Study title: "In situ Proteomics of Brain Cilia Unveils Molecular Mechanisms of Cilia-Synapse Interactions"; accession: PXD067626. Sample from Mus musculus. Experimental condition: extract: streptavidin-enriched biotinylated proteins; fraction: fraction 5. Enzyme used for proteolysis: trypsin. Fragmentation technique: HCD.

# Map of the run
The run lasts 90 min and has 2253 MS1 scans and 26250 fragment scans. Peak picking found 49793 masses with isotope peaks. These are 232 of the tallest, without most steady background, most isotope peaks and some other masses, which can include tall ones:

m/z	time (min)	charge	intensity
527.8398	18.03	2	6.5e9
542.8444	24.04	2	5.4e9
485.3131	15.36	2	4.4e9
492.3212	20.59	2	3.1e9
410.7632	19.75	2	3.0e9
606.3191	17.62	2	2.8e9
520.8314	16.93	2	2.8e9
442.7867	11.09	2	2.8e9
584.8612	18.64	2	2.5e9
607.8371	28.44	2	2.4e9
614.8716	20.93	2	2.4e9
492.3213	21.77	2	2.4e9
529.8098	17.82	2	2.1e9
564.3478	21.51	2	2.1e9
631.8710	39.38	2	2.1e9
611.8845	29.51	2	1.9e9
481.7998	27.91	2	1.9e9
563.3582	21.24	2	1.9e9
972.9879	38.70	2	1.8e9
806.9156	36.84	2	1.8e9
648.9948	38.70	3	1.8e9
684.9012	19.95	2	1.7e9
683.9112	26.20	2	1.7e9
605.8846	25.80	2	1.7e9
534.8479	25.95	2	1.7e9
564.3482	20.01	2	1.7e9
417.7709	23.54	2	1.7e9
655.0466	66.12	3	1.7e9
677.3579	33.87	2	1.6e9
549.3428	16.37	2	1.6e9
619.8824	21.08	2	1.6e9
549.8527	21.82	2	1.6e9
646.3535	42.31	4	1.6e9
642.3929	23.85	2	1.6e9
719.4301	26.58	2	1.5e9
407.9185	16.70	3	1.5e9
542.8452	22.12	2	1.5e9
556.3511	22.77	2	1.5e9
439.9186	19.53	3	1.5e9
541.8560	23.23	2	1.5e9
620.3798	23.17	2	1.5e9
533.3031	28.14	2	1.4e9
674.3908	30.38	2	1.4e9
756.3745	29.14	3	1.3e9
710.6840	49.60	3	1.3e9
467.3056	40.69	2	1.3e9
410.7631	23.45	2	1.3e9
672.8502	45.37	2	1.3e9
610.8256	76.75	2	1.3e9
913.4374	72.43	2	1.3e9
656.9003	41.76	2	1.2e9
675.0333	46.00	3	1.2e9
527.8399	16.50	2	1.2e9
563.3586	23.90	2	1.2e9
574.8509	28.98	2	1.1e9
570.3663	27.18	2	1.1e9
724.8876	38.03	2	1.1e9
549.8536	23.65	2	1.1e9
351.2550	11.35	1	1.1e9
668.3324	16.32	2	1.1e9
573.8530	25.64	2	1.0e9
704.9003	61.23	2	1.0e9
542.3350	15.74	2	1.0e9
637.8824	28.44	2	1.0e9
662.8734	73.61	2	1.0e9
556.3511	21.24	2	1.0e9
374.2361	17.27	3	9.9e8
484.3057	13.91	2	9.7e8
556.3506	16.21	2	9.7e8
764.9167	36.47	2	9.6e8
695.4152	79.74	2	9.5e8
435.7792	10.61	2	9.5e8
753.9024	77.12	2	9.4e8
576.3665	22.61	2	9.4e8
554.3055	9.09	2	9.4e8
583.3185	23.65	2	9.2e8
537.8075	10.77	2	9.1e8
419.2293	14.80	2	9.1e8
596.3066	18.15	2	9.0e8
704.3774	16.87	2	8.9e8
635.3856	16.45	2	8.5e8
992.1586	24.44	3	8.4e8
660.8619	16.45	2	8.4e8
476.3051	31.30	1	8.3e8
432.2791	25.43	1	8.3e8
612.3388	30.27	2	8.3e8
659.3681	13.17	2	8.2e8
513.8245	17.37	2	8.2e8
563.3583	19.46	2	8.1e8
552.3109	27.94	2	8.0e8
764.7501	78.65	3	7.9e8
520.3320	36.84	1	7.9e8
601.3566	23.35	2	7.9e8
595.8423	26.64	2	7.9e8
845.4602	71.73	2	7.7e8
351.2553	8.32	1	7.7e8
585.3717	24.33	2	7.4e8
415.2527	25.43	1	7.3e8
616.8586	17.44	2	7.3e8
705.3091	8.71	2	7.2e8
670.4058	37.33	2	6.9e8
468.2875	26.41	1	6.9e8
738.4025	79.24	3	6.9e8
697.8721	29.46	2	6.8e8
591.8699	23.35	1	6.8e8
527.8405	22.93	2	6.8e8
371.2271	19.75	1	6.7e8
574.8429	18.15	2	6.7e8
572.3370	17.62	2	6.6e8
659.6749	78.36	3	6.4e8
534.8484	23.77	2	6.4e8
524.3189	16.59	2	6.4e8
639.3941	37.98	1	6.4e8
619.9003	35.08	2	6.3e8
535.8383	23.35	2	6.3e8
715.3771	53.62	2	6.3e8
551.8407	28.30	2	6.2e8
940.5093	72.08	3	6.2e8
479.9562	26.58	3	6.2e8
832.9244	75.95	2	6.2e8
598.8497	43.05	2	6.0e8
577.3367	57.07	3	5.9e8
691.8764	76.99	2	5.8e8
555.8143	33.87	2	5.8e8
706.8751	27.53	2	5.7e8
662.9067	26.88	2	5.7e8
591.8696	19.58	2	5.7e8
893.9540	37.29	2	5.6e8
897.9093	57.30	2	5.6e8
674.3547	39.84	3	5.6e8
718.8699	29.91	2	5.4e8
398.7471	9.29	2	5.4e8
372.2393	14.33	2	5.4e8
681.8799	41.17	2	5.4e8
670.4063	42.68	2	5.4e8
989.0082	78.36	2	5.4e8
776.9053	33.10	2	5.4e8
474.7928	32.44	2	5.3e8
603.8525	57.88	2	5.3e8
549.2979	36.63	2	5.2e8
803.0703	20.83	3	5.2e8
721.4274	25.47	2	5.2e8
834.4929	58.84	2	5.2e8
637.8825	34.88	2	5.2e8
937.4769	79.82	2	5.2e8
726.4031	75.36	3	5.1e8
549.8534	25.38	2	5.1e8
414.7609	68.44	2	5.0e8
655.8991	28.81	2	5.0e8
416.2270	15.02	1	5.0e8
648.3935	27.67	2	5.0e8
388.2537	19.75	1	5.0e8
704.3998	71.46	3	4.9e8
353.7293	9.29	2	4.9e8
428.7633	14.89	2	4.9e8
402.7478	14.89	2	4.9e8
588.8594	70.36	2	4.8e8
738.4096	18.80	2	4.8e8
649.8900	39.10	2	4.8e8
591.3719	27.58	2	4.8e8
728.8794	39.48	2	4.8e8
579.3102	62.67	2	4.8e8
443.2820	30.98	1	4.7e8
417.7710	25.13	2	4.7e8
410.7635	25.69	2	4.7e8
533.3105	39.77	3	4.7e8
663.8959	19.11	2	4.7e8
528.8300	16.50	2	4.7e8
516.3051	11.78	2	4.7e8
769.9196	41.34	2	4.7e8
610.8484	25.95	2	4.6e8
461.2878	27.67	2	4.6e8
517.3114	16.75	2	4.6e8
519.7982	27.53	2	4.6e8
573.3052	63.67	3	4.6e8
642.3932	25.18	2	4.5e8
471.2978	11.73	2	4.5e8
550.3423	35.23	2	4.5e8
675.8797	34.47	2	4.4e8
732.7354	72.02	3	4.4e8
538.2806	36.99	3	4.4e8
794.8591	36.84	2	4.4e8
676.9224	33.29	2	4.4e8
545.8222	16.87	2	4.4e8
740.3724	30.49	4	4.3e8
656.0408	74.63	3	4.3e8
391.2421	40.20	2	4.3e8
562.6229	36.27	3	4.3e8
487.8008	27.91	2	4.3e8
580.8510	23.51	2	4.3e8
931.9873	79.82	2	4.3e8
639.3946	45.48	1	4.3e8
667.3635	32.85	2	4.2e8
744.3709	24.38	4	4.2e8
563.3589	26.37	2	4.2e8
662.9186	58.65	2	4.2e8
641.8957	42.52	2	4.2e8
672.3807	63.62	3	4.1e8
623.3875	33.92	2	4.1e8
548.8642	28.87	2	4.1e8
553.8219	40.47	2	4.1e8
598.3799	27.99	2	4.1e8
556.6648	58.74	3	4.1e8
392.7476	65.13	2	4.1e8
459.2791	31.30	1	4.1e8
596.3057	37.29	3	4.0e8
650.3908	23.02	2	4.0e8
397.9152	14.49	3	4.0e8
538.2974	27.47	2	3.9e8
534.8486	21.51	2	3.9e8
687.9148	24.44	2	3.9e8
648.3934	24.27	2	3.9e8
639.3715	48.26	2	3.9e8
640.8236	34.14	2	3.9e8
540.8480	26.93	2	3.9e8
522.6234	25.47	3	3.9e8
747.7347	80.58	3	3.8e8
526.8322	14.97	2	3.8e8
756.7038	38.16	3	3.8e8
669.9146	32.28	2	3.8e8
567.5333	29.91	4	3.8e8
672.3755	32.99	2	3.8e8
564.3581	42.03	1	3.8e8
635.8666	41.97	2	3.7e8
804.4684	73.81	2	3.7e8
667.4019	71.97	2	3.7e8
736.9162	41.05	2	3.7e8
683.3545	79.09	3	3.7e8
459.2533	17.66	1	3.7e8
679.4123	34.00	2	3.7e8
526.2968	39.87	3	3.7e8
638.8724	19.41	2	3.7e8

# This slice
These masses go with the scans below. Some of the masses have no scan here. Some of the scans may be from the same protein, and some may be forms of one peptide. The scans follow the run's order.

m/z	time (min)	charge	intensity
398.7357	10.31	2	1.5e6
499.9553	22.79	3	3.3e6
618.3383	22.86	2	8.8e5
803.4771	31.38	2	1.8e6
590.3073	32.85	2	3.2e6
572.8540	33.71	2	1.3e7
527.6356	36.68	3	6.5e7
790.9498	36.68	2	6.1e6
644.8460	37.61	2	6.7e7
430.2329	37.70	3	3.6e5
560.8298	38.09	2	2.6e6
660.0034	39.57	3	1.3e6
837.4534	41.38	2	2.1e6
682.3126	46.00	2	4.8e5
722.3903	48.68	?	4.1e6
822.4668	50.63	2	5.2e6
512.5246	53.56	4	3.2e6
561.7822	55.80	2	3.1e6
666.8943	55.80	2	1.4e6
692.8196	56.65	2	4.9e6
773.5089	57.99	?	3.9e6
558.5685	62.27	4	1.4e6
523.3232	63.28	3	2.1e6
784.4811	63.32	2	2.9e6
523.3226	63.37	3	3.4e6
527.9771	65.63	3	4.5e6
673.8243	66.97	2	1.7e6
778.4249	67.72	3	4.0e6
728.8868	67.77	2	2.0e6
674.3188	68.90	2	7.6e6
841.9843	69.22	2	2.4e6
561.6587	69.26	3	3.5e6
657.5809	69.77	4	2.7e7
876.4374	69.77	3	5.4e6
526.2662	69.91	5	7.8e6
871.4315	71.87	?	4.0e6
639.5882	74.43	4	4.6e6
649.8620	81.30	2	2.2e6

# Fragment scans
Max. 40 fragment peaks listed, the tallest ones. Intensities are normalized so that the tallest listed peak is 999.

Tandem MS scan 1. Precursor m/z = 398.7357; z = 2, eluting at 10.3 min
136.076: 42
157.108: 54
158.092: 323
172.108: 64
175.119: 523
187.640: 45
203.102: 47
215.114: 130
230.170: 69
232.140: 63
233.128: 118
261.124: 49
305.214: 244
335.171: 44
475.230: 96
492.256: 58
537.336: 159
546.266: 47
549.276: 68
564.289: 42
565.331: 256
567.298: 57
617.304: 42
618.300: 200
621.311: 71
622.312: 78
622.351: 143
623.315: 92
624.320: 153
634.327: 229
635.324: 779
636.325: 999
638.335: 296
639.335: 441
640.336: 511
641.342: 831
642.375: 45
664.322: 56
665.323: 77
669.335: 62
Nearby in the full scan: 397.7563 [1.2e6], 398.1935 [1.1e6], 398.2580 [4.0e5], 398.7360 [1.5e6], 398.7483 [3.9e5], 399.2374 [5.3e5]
Call: none found

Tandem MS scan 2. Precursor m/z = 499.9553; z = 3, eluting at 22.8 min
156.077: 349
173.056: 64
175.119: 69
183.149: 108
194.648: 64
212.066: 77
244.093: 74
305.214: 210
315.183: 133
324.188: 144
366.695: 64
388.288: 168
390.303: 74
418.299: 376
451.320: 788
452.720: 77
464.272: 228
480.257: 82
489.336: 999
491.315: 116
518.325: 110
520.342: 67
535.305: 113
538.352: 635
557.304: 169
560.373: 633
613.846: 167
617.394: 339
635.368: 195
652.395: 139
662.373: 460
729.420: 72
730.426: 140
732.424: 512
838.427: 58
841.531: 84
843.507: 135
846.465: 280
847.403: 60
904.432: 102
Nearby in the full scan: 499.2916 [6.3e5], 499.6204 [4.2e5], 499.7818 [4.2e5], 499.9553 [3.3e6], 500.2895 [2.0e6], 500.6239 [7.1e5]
Call: [TMTpro]-LAAGDNNSK[TMTpro], probability 99%
Fragment ions: 173.056 int(GD); 244.093 int(AGD); 305.214 whole tag; 390.303 a1; 418.299 b1; 451.320 y1; 489.336 b2; 520.342 y2-H2O; 538.352 y2; 560.373 b3; 617.394 b4; 635.368 y3-NH3; 652.395 y3; 732.424 b5; 846.465 b6

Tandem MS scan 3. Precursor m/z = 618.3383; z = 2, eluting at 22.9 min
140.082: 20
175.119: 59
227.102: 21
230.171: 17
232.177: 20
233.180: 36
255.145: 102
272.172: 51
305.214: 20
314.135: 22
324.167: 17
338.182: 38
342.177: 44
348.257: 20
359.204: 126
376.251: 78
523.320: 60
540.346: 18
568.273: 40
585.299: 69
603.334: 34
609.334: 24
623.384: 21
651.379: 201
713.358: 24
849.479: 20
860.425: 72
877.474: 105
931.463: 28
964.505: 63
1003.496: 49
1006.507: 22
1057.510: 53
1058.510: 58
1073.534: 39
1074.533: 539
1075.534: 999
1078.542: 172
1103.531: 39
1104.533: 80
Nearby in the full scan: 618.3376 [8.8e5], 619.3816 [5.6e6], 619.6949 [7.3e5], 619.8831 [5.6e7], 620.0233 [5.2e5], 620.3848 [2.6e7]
Call: [TMTpro]-AFQPESPR, probability 99%
Fragment ions: 175.119 y1; 255.145 y2-NH3; 272.172 y2; 305.214 whole tag; 314.135 int(PES); 342.177 y3-NH3; 348.257 a1; 359.204 y3; 376.251 b1; 523.320 b2; 568.273 y5-NH3; 585.299 y5; 609.334 precursor-H2O 2+; 623.384 a3; 651.379 b3; 713.358 y6; 849.479 a5; 860.425 y7; 877.474 b5; 964.505 b6

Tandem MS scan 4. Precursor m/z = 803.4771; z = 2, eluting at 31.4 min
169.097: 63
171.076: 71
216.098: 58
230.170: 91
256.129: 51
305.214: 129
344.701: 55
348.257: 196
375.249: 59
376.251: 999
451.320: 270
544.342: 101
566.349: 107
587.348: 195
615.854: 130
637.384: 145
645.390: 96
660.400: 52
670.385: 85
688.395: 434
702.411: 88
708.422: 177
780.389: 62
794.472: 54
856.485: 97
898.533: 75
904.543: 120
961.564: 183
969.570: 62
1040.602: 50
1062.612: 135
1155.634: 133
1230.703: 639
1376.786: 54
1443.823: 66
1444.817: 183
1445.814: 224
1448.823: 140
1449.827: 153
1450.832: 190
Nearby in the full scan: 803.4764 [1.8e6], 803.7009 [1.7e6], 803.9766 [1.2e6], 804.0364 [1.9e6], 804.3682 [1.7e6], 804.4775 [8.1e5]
Call: [TMTpro]-APATGPVAADK[TMTpro], probability 99%
Fragment ions: 169.097 int(PA); 256.129 int(TGP); 305.214 whole tag; 348.257 a1; 376.251 b1; 451.320 y1; 544.342 b3; 566.349 y2; 615.854 y10 2+; 637.384 y3; 645.390 b4; 702.411 b5; 708.422 y4; 794.472 precursor-H2O 2+; 898.533 b7; 904.543 y6; 961.564 y7; 969.570 b8; 1040.602 b9; 1062.612 y8; 1155.634 b10; 1230.703 y10

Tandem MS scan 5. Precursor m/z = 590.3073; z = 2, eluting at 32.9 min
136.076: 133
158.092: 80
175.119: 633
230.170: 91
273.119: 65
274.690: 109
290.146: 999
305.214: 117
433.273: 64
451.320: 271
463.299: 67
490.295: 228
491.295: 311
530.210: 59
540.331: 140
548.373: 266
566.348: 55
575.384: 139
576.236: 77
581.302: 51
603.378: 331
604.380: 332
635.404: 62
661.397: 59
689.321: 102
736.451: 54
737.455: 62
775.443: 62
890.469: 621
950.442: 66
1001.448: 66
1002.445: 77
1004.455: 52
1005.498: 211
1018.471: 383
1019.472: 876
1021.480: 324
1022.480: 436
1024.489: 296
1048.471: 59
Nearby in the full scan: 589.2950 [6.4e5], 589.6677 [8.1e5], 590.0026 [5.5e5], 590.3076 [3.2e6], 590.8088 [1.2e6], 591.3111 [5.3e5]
Call: [TMTpro]-WLGNDDR, probability 99%
Fragment ions: 158.092 y1-NH3; 175.119 y1; 273.119 y2-NH3; 290.146 y2; 305.214 whole tag; 463.299 a1; 491.295 b1; 576.236 y5; 581.302 precursor-H2O 2+; 604.380 b2; 661.397 b3; 689.321 y6; 775.443 b4; 890.469 b5; 1005.498 b6

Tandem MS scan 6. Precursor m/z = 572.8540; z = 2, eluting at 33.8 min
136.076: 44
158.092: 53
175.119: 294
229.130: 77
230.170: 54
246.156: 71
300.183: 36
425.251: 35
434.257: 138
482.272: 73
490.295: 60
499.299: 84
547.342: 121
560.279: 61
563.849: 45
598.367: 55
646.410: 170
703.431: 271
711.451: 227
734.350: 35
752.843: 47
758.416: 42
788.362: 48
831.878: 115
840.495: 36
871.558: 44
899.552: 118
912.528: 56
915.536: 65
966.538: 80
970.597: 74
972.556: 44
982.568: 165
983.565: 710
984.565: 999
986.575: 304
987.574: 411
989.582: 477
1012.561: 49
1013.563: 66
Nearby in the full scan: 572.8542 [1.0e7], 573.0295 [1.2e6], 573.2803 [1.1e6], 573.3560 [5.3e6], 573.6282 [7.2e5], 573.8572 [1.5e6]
Call: [TMTpro]-ELVGPVAR, probability 99%
Fragment ions: 158.092 y1-NH3; 175.119 y1; 229.130 y2-NH3; 246.156 y2; 425.251 y4-NH3; 434.257 b1; 482.272 y5-NH3; 499.299 y5; 547.342 b2; 563.849 precursor-H2O 2+; 598.367 y6; 646.410 b3; 703.431 b4; 711.451 y7; 871.558 a6; 899.552 b6; 970.597 b7

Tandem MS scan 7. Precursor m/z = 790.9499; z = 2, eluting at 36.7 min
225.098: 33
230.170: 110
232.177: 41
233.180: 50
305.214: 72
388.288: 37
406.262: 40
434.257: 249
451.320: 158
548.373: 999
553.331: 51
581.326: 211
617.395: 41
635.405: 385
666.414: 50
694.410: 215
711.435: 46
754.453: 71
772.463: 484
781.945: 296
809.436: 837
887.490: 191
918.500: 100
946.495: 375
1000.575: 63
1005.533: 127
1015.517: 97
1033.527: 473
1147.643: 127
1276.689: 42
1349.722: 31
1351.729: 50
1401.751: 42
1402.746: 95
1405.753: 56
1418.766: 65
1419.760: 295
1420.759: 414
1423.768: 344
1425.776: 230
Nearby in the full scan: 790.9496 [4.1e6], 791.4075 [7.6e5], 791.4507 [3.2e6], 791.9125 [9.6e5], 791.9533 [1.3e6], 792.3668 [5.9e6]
Call: [TMTpro]-EFIDHSPK[TMTpro], probability 99%
Fragment ions: 225.098 int(HS); 305.214 whole tag; 406.262 a1; 434.257 b1; 451.320 y1; 548.373 y2; 553.331 a2; 581.326 b2; 617.395 y3-H2O; 635.405 y3; 666.414 a3; 694.410 b3; 754.453 y4-H2O; 772.463 y4; 781.945 precursor-H2O 2+; 809.436 b4; 887.490 y5; 918.500 a5; 946.495 b5; 1000.575 y6; 1005.533 a6; 1015.517 b6-H2O; 1033.527 b6; 1147.643 y7

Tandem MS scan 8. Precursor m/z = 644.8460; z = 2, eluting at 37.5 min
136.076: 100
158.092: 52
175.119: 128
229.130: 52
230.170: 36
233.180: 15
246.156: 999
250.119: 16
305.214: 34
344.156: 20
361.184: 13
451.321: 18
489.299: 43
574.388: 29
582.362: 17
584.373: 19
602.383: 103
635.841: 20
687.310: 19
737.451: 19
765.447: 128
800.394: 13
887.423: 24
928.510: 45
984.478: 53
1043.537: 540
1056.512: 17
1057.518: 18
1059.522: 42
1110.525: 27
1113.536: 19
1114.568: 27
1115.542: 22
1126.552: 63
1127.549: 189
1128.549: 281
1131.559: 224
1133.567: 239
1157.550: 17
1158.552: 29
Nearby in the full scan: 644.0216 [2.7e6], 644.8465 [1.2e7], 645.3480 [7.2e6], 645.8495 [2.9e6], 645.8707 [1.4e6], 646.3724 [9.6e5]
Call: [TMTpro]-PSLYYDAR, probability 99%
Fragment ions: 136.076 Y immonium; 158.092 y1-NH3; 175.119 y1; 229.130 y2-NH3; 246.156 y2; 305.214 whole tag; 344.156 y5 2+; 361.184 y3; 489.299 b2; 574.388 a3; 584.373 b3-H2O; 602.383 b3; 635.841 precursor-H2O 2+; 687.310 y5; 737.451 a4; 765.447 b4; 800.394 y6; 887.423 y7; 928.510 b5; 1043.537 b6; 1114.568 b7

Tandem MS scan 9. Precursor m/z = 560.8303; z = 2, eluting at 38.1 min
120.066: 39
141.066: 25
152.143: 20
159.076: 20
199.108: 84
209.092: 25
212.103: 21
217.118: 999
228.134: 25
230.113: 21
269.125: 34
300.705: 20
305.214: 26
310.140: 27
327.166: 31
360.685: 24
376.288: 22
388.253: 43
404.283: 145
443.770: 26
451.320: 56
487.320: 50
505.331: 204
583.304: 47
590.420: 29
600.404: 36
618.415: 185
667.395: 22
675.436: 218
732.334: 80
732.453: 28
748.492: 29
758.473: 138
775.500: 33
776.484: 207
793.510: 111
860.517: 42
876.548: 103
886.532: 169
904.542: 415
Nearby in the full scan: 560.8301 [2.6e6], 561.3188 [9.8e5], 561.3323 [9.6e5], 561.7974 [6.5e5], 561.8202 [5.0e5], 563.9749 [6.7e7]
Call: [TMTpro]-VTLGTQPT, probability 99%
Fragment ions: 120.066 y1; 141.066 int(GT-H2O); 159.076 int(GT); 199.108 y2-H2O; 212.103 int(TQ-H2O); 217.118 y2; 230.113 int(TQ); 305.214 whole tag; 327.166 y3-H2O; 376.288 a1; 404.283 b1; 487.320 b2-H2O; 505.331 b2; 590.420 a3; 600.404 b3-H2O; 618.415 b3; 675.436 b4; 748.492 a5; 758.473 b5-H2O; 776.484 b5; 876.548 a6; 886.532 b6-H2O; 904.542 b6

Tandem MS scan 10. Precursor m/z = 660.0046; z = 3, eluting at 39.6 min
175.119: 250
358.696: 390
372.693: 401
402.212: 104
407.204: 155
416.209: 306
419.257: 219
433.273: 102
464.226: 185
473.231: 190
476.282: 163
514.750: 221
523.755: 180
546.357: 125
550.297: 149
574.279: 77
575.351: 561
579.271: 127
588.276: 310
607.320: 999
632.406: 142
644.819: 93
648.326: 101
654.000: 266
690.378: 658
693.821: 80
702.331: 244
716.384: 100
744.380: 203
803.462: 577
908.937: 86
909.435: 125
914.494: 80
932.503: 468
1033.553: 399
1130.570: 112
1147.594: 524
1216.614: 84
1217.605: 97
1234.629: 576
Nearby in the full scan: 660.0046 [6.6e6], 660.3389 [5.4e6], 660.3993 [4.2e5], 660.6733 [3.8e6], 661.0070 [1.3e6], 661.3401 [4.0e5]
Call: [TMTpro]-NMGHSNTEIDVTSLR, probability 99%
Fragment ions: 175.119 y1; 372.693 b4 2+; 407.204 b5-H2O 2+; 416.209 b5 2+; 419.257 b1; 464.226 b6-H2O 2+; 473.231 b6 2+; 476.282 y4; 514.750 b7-H2O 2+; 523.755 b7 2+; 550.297 b2; 575.351 y5; 579.271 b8-H2O 2+; 588.276 b8 2+; 607.320 b3; 644.819 b9 2+; 654.000 precursor-H2O 3+; 690.378 y6; 693.821 b10-NH3 2+; 702.331 b10 2+; 716.384 a4; 744.380 b4; 803.462 y7; 914.494 y8-H2O; 932.503 y8; 1033.553 y9; 1130.570 y10-NH3; 1147.594 y10; 1216.614 y11-H2O; 1217.605 y11-NH3; 1234.629 y11

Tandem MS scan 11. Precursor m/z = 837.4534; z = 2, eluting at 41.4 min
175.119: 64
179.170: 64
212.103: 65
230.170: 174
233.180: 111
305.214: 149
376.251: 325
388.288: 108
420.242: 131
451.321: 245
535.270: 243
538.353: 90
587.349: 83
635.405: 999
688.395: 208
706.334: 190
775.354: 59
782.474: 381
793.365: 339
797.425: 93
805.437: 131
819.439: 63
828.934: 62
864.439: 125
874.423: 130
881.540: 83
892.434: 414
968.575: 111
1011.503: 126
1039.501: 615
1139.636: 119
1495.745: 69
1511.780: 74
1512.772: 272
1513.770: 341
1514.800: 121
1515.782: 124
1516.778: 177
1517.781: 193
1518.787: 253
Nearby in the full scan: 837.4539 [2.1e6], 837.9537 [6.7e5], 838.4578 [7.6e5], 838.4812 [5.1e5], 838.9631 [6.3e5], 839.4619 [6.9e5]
Call: [TMTpro]-DDGNSVFPSK[TMTpro], probability 99%
Fragment ions: 305.214 whole tag; 420.242 b1; 451.321 y1; 535.270 b2; 538.353 y2; 635.405 y3; 706.334 b4; 775.354 b5-H2O; 782.474 y4; 793.365 b5; 828.934 precursor-NH3 2+; 864.439 a6; 874.423 b6-H2O; 881.540 y5; 892.434 b6; 968.575 y6; 1011.503 a7; 1039.501 b7; 1139.636 y8

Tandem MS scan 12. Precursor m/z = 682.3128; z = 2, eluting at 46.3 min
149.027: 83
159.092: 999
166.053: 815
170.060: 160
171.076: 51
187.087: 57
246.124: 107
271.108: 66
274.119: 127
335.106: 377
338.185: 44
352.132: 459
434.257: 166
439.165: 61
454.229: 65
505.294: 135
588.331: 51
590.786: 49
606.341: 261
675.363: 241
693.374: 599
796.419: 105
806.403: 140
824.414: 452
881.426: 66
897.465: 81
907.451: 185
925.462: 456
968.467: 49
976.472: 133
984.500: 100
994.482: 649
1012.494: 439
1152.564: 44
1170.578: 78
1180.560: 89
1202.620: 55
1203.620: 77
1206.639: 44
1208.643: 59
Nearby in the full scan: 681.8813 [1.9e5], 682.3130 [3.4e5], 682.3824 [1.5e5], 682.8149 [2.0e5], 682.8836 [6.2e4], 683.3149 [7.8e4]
Call: [TMTpro]-EATSMTSWM[Oxidation], probability 99%
Fragment ions: 159.092 W immonium; 166.053 y1; 246.124 int(SW-CO); 274.119 int(SW); 352.132 y2; 434.257 b1; 439.165 y3; 505.294 b2; 588.331 b3-H2O; 606.341 b3; 675.363 b4-H2O; 693.374 b4; 796.419 a5; 806.403 b5-H2O; 824.414 b5; 897.465 a6; 907.451 b6-H2O; 925.462 b6; 984.500 a7; 994.482 b7-H2O; 1012.494 b7; 1180.560 b8-H2O

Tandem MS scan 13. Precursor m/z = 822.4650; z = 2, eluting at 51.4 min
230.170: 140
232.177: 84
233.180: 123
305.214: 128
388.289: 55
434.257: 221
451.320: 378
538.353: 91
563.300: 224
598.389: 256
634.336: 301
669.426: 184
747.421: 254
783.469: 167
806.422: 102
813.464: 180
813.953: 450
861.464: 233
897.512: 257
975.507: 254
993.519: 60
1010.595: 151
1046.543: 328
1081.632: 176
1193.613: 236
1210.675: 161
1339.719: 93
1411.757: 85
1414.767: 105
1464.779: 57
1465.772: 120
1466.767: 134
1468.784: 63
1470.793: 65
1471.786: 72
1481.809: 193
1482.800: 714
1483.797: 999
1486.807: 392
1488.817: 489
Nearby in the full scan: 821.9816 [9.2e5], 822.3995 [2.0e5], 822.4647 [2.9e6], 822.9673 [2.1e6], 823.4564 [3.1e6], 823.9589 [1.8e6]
Call: [TMTpro]-EEALNNAFK[TMTpro], probability 99%
Fragment ions: 305.214 whole tag; 434.257 b1; 451.320 y1; 563.300 b2; 598.389 y2; 634.336 b3; 669.426 y3; 747.421 b4; 783.469 y4; 813.464 precursor-H2O 2+; 813.953 precursor-NH3 2+; 861.464 b5; 897.512 y5; 975.507 b6; 1010.595 y6; 1046.543 b7; 1081.632 y7; 1193.613 b8; 1210.675 y8

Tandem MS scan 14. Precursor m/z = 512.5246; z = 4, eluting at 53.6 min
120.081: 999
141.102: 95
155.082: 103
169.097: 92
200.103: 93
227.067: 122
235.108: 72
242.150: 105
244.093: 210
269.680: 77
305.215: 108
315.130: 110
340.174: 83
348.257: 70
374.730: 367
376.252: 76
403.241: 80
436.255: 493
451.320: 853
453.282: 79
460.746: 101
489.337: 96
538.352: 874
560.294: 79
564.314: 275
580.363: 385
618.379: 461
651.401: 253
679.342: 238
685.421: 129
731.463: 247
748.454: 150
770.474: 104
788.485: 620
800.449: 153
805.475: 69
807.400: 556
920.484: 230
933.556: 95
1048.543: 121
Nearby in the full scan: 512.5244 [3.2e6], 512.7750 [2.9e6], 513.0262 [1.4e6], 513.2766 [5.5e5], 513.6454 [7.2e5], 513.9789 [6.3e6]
Call: [TMTpro]-MQDQLQAQDFSK[TMTpro], probability 99%
Fragment ions: 120.081 F immonium; 200.103 int(QA); 235.108 int(FS); 242.150 int(QL); 244.093 int(QD); 269.680 y2 2+; 305.215 whole tag; 315.130 int(AQD); 436.255 b1; 451.320 y1; 538.352 y2; 564.314 b2; 679.342 b3; 685.421 y3; 800.449 y4; 807.400 b4; 920.484 b5; 1048.543 b6

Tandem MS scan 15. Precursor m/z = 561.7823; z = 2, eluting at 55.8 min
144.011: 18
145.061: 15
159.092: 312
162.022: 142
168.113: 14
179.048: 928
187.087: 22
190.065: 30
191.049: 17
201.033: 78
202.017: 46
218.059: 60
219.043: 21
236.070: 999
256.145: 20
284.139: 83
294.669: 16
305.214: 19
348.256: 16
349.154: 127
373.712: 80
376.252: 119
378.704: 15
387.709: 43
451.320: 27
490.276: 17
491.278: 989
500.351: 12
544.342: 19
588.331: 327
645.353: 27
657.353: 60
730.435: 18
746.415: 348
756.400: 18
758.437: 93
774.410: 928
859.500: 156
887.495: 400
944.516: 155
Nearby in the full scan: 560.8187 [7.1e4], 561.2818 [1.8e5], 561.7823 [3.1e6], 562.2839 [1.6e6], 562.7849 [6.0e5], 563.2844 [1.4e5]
Call: [TMTpro]-ADPWLGC[Carbamidomethyl], probability 99%
Fragment ions: 159.092 W immonium; 179.048 y1; 218.059 y2-H2O; 236.070 y2; 256.145 int(PW-CO); 284.139 int(PW); 305.214 whole tag; 348.256 a1; 349.154 y3; 376.252 b1; 491.278 b2; 588.331 b3; 746.415 a4; 756.400 b4-H2O; 774.410 b4; 859.500 a5; 887.495 b5; 944.516 b6

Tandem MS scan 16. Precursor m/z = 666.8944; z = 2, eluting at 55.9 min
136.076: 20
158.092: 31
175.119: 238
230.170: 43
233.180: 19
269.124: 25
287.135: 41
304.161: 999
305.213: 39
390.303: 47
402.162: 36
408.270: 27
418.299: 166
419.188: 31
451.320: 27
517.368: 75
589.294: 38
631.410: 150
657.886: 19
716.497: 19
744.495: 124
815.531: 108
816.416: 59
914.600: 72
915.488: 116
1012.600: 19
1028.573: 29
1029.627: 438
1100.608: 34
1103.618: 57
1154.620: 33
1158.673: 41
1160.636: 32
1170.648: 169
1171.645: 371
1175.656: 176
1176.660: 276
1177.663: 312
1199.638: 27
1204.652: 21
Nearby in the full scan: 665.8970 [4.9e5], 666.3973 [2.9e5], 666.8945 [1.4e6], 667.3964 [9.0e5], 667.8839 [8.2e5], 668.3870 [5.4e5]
Call: [TMTpro]-LVNIAVDER, probability 99%
Fragment ions: 158.092 y1-NH3; 175.119 y1; 287.135 y2-NH3; 304.161 y2; 305.213 whole tag; 390.303 a1; 402.162 y3-NH3; 418.299 b1; 419.188 y3; 517.368 b2; 589.294 y5; 631.410 b3; 657.886 precursor-H2O 2+; 716.497 a4; 744.495 b4; 815.531 b5; 816.416 y7; 914.600 b6; 915.488 y8; 1012.600 b7-NH3; 1029.627 b7; 1158.673 b8

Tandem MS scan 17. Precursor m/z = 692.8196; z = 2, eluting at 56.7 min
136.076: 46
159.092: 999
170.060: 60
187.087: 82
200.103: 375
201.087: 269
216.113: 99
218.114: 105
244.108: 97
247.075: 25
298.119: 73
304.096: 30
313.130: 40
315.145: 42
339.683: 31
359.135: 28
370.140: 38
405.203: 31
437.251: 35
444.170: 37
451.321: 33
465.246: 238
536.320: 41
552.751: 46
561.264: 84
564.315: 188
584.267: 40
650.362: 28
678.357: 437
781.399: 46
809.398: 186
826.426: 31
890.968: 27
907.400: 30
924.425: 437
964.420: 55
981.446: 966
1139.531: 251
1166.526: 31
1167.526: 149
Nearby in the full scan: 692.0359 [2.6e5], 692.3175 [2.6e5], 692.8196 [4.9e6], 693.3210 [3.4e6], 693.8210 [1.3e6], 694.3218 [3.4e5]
Call: [TMTpro]-C[Carbamidomethyl]VNMDGWQA, probability 99%
Fragment ions: 159.092 W immonium; 200.103 y2-H2O; 201.087 y2-NH3; 216.113 int(GW-CO); 218.114 y2; 244.108 int(GW); 247.075 int(MD); 304.096 int(MDG); 315.145 int(WQ); 359.135 int(DGW); 437.251 a1; 465.246 b1; 536.320 a2; 564.315 b2; 650.362 a3; 678.357 b3; 781.399 a4; 809.398 b4; 907.400 b5-NH3; 924.425 b5; 964.420 b6-NH3; 981.446 b6; 1139.531 a7; 1167.526 b7

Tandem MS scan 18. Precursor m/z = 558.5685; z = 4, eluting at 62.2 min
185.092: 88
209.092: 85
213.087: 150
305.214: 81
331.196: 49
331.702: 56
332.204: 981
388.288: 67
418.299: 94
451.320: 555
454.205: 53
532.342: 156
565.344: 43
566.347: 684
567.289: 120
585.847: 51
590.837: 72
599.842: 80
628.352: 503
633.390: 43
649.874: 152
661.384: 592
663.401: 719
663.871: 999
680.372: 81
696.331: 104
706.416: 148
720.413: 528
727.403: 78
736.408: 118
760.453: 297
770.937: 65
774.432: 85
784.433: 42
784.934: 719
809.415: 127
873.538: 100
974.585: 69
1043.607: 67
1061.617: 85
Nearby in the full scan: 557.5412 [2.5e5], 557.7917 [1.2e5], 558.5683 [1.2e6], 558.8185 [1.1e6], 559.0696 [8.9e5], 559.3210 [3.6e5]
Call: [TMTpro]-LNEVITSHGAIEPDK[TMTpro], probability 99%
Fragment ions: 185.092 int(PD-CO); 213.087 int(PD); 305.214 whole tag; 332.204 y3 2+; 418.299 b1; 451.320 y1; 532.342 b2; 566.347 y2; 590.837 b8-H2O 2+; 599.842 b8 2+; 628.352 b9 2+; 633.390 a3; 661.384 b3; 663.401 y3; 663.871 b10 2+; 720.413 b11 2+; 727.403 y11-H2O 2+; 736.408 y11 2+; 760.453 b4; 774.432 y4-H2O; 784.934 b12 2+; 873.538 b5; 974.585 b6; 1043.607 b7-H2O; 1061.617 b7

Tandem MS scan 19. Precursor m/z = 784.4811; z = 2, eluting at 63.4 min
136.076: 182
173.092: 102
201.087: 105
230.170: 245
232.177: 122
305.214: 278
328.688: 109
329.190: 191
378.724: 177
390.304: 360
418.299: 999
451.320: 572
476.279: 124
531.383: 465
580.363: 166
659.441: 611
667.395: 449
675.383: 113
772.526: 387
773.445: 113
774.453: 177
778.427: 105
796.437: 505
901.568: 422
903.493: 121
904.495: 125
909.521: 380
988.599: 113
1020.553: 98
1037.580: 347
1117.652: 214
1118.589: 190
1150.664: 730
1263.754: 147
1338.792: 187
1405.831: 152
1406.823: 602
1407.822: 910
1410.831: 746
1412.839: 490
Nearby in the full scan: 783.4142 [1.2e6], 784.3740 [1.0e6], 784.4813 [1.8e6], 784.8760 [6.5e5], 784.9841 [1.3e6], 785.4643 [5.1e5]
Call: [TMTpro]-ILQIESEK[TMTpro], probability 99%
Fragment ions: 305.214 whole tag; 390.304 a1; 418.299 b1; 451.320 y1; 531.383 b2; 580.363 y2; 659.441 b3; 667.395 y3; 772.526 b4; 778.427 y4-H2O; 796.437 y4; 901.568 b5; 909.521 y5; 988.599 b6; 1020.553 y6-NH3; 1037.580 y6; 1117.652 b7; 1150.664 y7

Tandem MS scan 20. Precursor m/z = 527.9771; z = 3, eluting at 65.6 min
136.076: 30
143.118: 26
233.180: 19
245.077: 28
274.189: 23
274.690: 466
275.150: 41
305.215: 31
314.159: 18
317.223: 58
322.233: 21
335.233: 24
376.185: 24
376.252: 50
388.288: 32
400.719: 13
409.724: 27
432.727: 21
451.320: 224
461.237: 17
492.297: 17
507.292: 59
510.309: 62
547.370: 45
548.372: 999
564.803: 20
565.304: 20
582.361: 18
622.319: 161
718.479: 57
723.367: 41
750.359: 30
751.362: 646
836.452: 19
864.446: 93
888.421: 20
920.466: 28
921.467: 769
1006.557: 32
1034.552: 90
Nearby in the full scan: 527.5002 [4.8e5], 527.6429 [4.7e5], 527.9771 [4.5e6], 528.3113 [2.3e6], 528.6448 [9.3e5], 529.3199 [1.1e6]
Call: [TMTpro]-AMDEIGLPK[TMTpro], probability 99%
Fragment ions: 245.077 int(DE); 274.690 y2 2+; 305.215 whole tag; 376.252 b1; 451.320 y1; 507.292 b2; 548.372 y2; 622.319 b3; 718.479 y4; 723.367 a4; 751.362 b4; 836.452 a5; 864.446 b5; 921.467 b6; 1006.557 a7; 1034.552 b7

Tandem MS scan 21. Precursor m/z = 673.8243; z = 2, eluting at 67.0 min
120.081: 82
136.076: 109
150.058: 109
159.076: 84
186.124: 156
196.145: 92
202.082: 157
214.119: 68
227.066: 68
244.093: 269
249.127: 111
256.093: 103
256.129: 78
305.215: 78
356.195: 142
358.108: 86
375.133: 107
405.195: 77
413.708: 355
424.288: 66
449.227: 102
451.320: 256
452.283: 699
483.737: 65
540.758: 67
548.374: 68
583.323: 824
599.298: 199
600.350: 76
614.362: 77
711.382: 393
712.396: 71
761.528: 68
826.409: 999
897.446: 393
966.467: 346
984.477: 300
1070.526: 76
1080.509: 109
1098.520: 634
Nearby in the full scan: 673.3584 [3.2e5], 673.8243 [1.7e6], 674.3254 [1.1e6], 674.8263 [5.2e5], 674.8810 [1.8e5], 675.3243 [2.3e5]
Call: [TMTpro]-FMQDASNVM, probability 99%
Fragment ions: 120.081 F immonium; 150.058 y1; 159.076 int(AS); 186.124 int(NV-CO); 202.082 int(SN); 214.119 int(NV); 244.093 int(QD); 249.127 y2; 305.215 whole tag; 375.133 int(MQD); 424.288 a1; 452.283 b1; 583.323 b2; 711.382 b3; 826.409 b4; 897.446 b5; 966.467 b6-H2O; 984.477 b6; 1070.526 a7; 1080.509 b7-H2O; 1098.520 b7

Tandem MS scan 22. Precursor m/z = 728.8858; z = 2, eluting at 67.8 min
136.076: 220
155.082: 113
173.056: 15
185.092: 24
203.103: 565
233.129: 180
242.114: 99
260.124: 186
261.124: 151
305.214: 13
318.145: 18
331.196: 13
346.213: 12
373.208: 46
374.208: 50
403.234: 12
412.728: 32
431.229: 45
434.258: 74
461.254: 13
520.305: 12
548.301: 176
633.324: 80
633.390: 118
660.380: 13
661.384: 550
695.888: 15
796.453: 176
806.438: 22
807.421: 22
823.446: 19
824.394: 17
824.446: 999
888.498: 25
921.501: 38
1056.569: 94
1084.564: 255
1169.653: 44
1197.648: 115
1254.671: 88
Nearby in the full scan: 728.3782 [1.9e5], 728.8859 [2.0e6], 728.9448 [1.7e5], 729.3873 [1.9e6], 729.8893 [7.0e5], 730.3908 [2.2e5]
Call: [TMTpro]-ENLYPYLGPS, probability 99%
Fragment ions: 136.076 Y immonium; 155.082 int(GP); 185.092 y2-H2O; 203.103 y2; 233.129 int(YP-CO); 242.114 y3-H2O; 260.124 y3; 261.124 int(YP); 305.214 whole tag; 373.208 y4; 374.208 int(LYP); 431.229 int(PYLG); 434.258 b1; 520.305 a2; 548.301 b2; 633.324 y6; 633.390 a3; 661.384 b3; 796.453 a4; 806.438 b4-H2O; 807.421 b4-NH3; 824.446 b4; 921.501 b5; 1056.569 a6; 1084.564 b6; 1169.653 a7; 1197.648 b7; 1254.671 b8

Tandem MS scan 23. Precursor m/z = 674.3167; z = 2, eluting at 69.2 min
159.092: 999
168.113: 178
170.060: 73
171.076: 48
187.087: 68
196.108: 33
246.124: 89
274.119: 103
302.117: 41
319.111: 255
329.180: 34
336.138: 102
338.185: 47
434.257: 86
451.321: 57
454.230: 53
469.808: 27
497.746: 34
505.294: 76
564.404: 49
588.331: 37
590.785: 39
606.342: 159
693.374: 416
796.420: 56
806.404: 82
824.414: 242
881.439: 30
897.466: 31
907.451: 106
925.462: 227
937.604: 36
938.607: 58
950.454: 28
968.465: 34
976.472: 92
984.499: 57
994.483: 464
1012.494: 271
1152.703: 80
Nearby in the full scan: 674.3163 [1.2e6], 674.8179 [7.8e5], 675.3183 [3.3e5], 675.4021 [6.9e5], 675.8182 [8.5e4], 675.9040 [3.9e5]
Against scan 12, the neutral mass is about 15.99 Da lighter. Shared peaks include that scan's b1, b2, b3, b4, b5, b6 and b7. Shifted by that mass: scan 12's y2 to 336.138.
Call: [TMTpro]-EATSMTSWM, probability 99%
Fragment ions: 159.092 W immonium; 246.124 int(SW-CO); 274.119 int(SW); 336.138 y2; 434.257 b1; 505.294 b2; 588.331 b3-H2O; 606.342 b3; 693.374 b4; 796.420 a5; 806.404 b5-H2O; 824.414 b5; 897.466 a6; 907.451 b6-H2O; 925.462 b6; 984.499 a7; 994.483 b7-H2O; 1012.494 b7

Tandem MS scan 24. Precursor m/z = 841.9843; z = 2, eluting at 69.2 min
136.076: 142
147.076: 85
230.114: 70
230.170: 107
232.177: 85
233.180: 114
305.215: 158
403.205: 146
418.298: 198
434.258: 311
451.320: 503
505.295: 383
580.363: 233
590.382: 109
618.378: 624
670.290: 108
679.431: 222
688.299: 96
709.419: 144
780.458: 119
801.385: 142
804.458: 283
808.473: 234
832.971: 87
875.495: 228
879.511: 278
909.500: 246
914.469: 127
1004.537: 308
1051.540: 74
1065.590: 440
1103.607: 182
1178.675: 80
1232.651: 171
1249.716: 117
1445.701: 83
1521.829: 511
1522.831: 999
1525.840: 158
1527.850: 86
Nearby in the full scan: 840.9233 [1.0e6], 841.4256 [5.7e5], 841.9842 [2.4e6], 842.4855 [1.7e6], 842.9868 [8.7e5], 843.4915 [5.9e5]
Call: [TMTpro]-EAIWAEVEK[TMTpro], probability 99%
Fragment ions: 305.215 whole tag; 434.258 b1; 451.320 y1; 505.295 b2; 580.363 y2; 590.382 a3; 618.378 b3; 679.431 y3; 804.458 b4; 808.473 y4; 875.495 b5; 879.511 y5; 1004.537 b6; 1065.590 y6; 1103.607 b7; 1178.675 y7; 1232.651 b8; 1249.716 y8

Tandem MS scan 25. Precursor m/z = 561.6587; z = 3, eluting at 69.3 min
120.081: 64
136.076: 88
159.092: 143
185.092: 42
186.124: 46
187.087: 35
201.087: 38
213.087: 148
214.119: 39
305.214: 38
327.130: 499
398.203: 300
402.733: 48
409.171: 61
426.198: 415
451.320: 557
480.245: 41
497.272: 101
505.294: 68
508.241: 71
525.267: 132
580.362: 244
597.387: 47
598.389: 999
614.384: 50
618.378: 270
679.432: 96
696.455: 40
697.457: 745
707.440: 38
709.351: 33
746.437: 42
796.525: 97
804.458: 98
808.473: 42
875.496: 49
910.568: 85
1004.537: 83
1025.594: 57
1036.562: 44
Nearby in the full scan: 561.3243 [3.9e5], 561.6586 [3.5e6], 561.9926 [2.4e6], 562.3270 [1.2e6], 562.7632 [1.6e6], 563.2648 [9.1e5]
Same neutral mass as scan 24, in a different charge state and at about the same time. Recurring here: scan 24's b3, b4, b5, b6, y1, y2, y3 and y4.
Call: [TMTpro]-EAIWAEVEK[TMTpro], probability 99%
Fragment ions: 159.092 W immonium; 305.214 whole tag; 451.320 y1; 505.294 b2; 580.362 y2; 618.378 b3; 679.432 y3; 804.458 b4; 808.473 y4; 875.496 b5; 1004.537 b6

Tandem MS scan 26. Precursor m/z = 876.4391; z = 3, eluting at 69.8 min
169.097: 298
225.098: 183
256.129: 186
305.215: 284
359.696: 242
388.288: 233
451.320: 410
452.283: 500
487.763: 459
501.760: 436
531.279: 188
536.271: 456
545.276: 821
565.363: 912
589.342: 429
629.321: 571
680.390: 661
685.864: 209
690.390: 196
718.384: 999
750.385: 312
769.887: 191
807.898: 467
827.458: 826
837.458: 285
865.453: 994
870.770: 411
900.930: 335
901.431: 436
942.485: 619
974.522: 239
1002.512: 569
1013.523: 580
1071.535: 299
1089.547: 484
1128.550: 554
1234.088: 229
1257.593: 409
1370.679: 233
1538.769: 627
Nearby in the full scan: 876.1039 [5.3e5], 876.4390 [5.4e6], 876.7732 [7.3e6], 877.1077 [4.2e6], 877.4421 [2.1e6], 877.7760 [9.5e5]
Call: [TMTpro]-FHEFHSPALEDADFDNK[TMTpro], probability 99%
Fragment ions: 169.097 int(PA); 225.098 int(HS); 256.129 int(SPA); 305.215 whole tag; 359.696 b3 2+; 451.320 y1; 452.283 b1; 501.760 b5 2+; 536.271 b6-H2O 2+; 545.276 b6 2+; 565.363 y2; 589.342 b2; 629.321 b8 2+; 680.390 y3; 685.864 b9 2+; 690.390 a3; 718.384 b3; 750.385 b10 2+; 769.887 y11 2+; 807.898 b11 2+; 827.458 y4; 837.458 a4; 865.453 b4; 870.770 precursor-NH3 3+; 900.930 b13 2+; 901.431 b13 2+ isotope; 942.485 y5; 974.522 a5; 1002.512 b5; 1013.523 y6; 1071.535 b6-H2O; 1089.547 b6; 1128.550 y7; 1257.593 y8; 1370.679 y9; 1538.769 y11

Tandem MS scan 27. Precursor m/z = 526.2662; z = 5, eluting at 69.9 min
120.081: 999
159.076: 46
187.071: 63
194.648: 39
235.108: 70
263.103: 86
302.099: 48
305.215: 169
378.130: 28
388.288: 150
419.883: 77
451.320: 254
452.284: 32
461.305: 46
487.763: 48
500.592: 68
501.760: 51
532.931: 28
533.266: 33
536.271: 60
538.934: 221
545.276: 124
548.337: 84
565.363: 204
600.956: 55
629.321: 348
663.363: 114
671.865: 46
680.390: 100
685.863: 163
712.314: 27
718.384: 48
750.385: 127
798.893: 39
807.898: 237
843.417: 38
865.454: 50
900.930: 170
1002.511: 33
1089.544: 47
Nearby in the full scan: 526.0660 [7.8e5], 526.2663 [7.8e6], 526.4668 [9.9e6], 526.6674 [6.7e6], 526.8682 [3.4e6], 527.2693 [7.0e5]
The same neutral mass as scan 26, in a different charge state and at about the same time. Recurring here: that scan's b8 2+, b9 2+, b10 2+, b11 2+, b13 2+, y1, y2 and y3.
Call: [TMTpro]-FHEFHSPALEDADFDNK[TMTpro], probability 99%
Fragment ions: 120.081 F immonium; 159.076 int(DA-CO); 187.071 int(DA); 235.108 int(DF-CO); 263.103 int(DF); 302.099 int(DAD); 305.215 whole tag; 378.130 int(DFD); 419.883 b8 3+; 451.320 y1; 452.284 b1; 500.592 b10 3+; 501.760 b5 2+; 536.271 b6-H2O 2+; 538.934 b11 3+; 545.276 b6 2+; 548.337 y2-NH3; 565.363 y2; 600.956 b13 3+; 629.321 b8 2+; 663.363 y3-NH3; 680.390 y3; 685.863 b9 2+; 718.384 b3; 750.385 b10 2+; 798.893 b11-H2O 2+; 807.898 b11 2+; 843.417 b12 2+; 865.454 b4; 900.930 b13 2+; 1002.511 b5; 1089.544 b6

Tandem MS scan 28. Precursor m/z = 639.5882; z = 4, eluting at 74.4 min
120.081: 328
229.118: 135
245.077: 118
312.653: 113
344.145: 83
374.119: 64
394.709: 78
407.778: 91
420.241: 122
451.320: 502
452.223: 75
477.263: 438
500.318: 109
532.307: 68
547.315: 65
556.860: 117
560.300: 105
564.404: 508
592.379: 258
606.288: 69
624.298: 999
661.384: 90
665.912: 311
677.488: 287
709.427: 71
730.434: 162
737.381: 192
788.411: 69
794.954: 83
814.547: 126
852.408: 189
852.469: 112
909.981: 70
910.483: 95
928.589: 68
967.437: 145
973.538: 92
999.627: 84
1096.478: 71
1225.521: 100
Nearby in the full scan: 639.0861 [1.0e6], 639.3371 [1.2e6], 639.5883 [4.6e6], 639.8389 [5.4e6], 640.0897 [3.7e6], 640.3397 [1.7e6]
Call: [TMTpro]-DGM[Oxidation]LDDEEFALANHLIK[TMTpro], probability 99%
Fragment ions: 120.081 F immonium; 229.118 int(LD); 245.077 int(DE); 344.145 int(LDD); 374.119 int(DEE); 407.778 y4 2+; 420.241 b1; 451.320 y1; 477.263 b2; 500.318 y6 2+; 556.860 y7 2+; 560.300 b3-CH4SO; 564.404 y2; 592.379 y8 2+; 606.288 b3-H2O; 624.298 b3; 665.912 y9 2+; 677.488 y3; 730.434 y10 2+; 737.381 b4; 788.411 b5-CH4SO; 794.954 y11 2+; 814.547 y4; 852.408 b5; 852.469 y12 2+; 909.981 y13 2+; 910.483 y13 2+ isotope; 928.589 y5; 967.437 b6; 999.627 y6; 1096.478 b7; 1225.521 b8

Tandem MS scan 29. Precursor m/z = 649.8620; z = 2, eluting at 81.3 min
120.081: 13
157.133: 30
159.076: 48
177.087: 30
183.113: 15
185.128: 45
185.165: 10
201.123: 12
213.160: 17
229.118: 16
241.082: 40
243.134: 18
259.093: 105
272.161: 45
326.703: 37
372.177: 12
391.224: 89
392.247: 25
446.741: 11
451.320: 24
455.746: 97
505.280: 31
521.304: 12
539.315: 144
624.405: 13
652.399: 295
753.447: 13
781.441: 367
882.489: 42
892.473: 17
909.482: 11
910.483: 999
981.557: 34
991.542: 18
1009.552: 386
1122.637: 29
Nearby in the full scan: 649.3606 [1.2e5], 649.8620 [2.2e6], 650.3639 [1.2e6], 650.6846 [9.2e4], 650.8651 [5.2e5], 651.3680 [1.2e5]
Call: [TMTpro]-SFLEEVLAS, probability 99%
Fragment ions: 120.081 F immonium; 157.133 int(LA-CO); 159.076 y2-H2O; 177.087 y2; 185.128 int(LA); 185.165 int(VL-CO); 201.123 int(EV-CO); 213.160 int(VL); 229.118 int(EV); 241.082 int(EE-H2O); 243.134 int(LE); 259.093 int(EE); 272.161 y3-H2O; 372.177 int(LEE); 392.247 b1; 521.304 b2-H2O; 539.315 b2; 624.405 a3; 652.399 b3; 753.447 a4; 781.441 b4; 882.489 a5; 892.473 b5-H2O; 910.483 b5; 981.557 a6; 991.542 b6-H2O; 1009.552 b6; 1122.637 b7

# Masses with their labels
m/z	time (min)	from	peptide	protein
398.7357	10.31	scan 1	unknown	-
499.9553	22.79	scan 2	[TMTpro]-LAAGDNNSK[TMTpro]	Iqgap1
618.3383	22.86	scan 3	[TMTpro]-AFQPESPR	Dop1b
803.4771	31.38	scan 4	[TMTpro]-APATGPVAADK[TMTpro]	Hcn1
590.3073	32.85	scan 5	[TMTpro]-WLGNDDR	Ehd3
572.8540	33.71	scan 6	[TMTpro]-ELVGPVAR	Acadvl
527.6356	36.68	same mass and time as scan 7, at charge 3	[TMTpro]-EFIDHSPK[TMTpro]	Ndufb5
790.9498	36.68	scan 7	[TMTpro]-EFIDHSPK[TMTpro]	Ndufb5
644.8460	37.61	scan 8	[TMTpro]-PSLYYDAR	Ndufb5
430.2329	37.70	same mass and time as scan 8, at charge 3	[TMTpro]-PSLYYDAR	Ndufb5
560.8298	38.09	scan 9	[TMTpro]-VTLGTQPT	Ddb1
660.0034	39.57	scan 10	[TMTpro]-NMGHSNTEIDVTSLR	Ahcyl1
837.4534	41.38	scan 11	[TMTpro]-DDGNSVFPSK[TMTpro]	Hcn1
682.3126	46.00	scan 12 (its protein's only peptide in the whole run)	[TMTpro]-EATSMTSWM[Oxidation]	Snx14 (rests on one peptide)
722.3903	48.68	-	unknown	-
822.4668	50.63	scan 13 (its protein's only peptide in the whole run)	[TMTpro]-EEALNNAFK[TMTpro]	Asap2 (rests on one peptide)
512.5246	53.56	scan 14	[TMTpro]-MQDQLQAQDFSK[TMTpro]	Ehd3
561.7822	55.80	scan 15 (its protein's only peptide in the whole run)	[TMTpro]-ADPWLGC[Carbamidomethyl]	Mrps21 (rests on one peptide)
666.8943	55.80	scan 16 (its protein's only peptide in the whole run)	[TMTpro]-LVNIAVDER	Crtac1 (rests on one peptide)
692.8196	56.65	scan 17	[TMTpro]-C[Carbamidomethyl]VNMDGWQA	Ahcyl1
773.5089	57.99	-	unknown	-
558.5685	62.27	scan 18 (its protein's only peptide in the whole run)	[TMTpro]-LNEVITSHGAIEPDK[TMTpro]	Nmt2 (rests on one peptide)
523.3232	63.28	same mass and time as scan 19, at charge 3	[TMTpro]-ILQIESEK[TMTpro]	Ndufb5
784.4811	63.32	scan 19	[TMTpro]-ILQIESEK[TMTpro]	Ndufb5
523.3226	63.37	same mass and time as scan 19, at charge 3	[TMTpro]-ILQIESEK[TMTpro]	Ndufb5
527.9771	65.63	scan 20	[TMTpro]-AMDEIGLPK[TMTpro]	Iqgap1
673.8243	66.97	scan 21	[TMTpro]-FMQDASNVM	Ranbp6
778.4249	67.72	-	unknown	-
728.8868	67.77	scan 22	[TMTpro]-ENLYPYLGPS	Vps45
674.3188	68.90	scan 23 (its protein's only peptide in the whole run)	[TMTpro]-EATSMTSWM	Snx14 (rests on one peptide)
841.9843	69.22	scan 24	[TMTpro]-EAIWAEVEK[TMTpro]	Dop1b
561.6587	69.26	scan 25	[TMTpro]-EAIWAEVEK[TMTpro]	Dop1b
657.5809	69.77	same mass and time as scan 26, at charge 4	[TMTpro]-FHEFHSPALEDADFDNK[TMTpro]	Ehd3 (or a close relative)
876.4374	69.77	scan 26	[TMTpro]-FHEFHSPALEDADFDNK[TMTpro]	Ehd3 (or a close relative)
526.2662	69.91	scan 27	[TMTpro]-FHEFHSPALEDADFDNK[TMTpro]	Ehd3 (or a close relative)
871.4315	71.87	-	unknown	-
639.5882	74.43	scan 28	[TMTpro]-DGM[Oxidation]LDDEEFALANHLIK[TMTpro]	Ehd3
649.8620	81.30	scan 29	[TMTpro]-SFLEEVLAS	Vps45

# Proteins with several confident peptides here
- Scans 2 and 20: 2 peptides of Ras GTPase-activating-like protein IQGAP1 (Iqgap1, Q9JKF1). These scans cover residues 122-130 and 676-684 of its 1657 residues.
- Scans 3, 24 and 25: 2 peptides of Protein DOP1B (Dop1b, Q3UHQ6). These scans cover residues 1063-1071 and 1162-1169 of its 2295 residues.
- Scans 4 and 11: 2 peptides of Potassium/sodium hyperpolarization-activated cyclic nucleotide-gated channel 1 (Hcn1, O88704). These scans cover residues 15-35 of its 910 residues.
- Scans 5, 14, 26, 27 and 28: 4 peptides of EH domain-containing protein 3 (Ehd3, Q9QXY6). These scans cover residues 4-10, 42-58, 359-370 and 493-509 of its 535 residues. 1 of the peptides could also come from a close relative.
- Scans 7, 8 and 19: 3 peptides of NADH dehydrogenase [ubiquinone] 1 beta subcomplex subunit 5, mitochondrial (Ndufb5, Q9CQH3). These scans cover residues 59-66, 139-146 and 177-184 of its 189 residues.
- Scans 10 and 17: 2 peptides of S-adenosylhomocysteine hydrolase-like protein 1 (Ahcyl1, Q80SW1). These scans cover residues 215-223 and 396-410 of its 530 residues.
- Scans 22 and 29: 2 peptides of Vacuolar protein sorting-associated protein 45 (Vps45, P97390). These scans cover residues 484-493 and 542-550 of its 570 residues.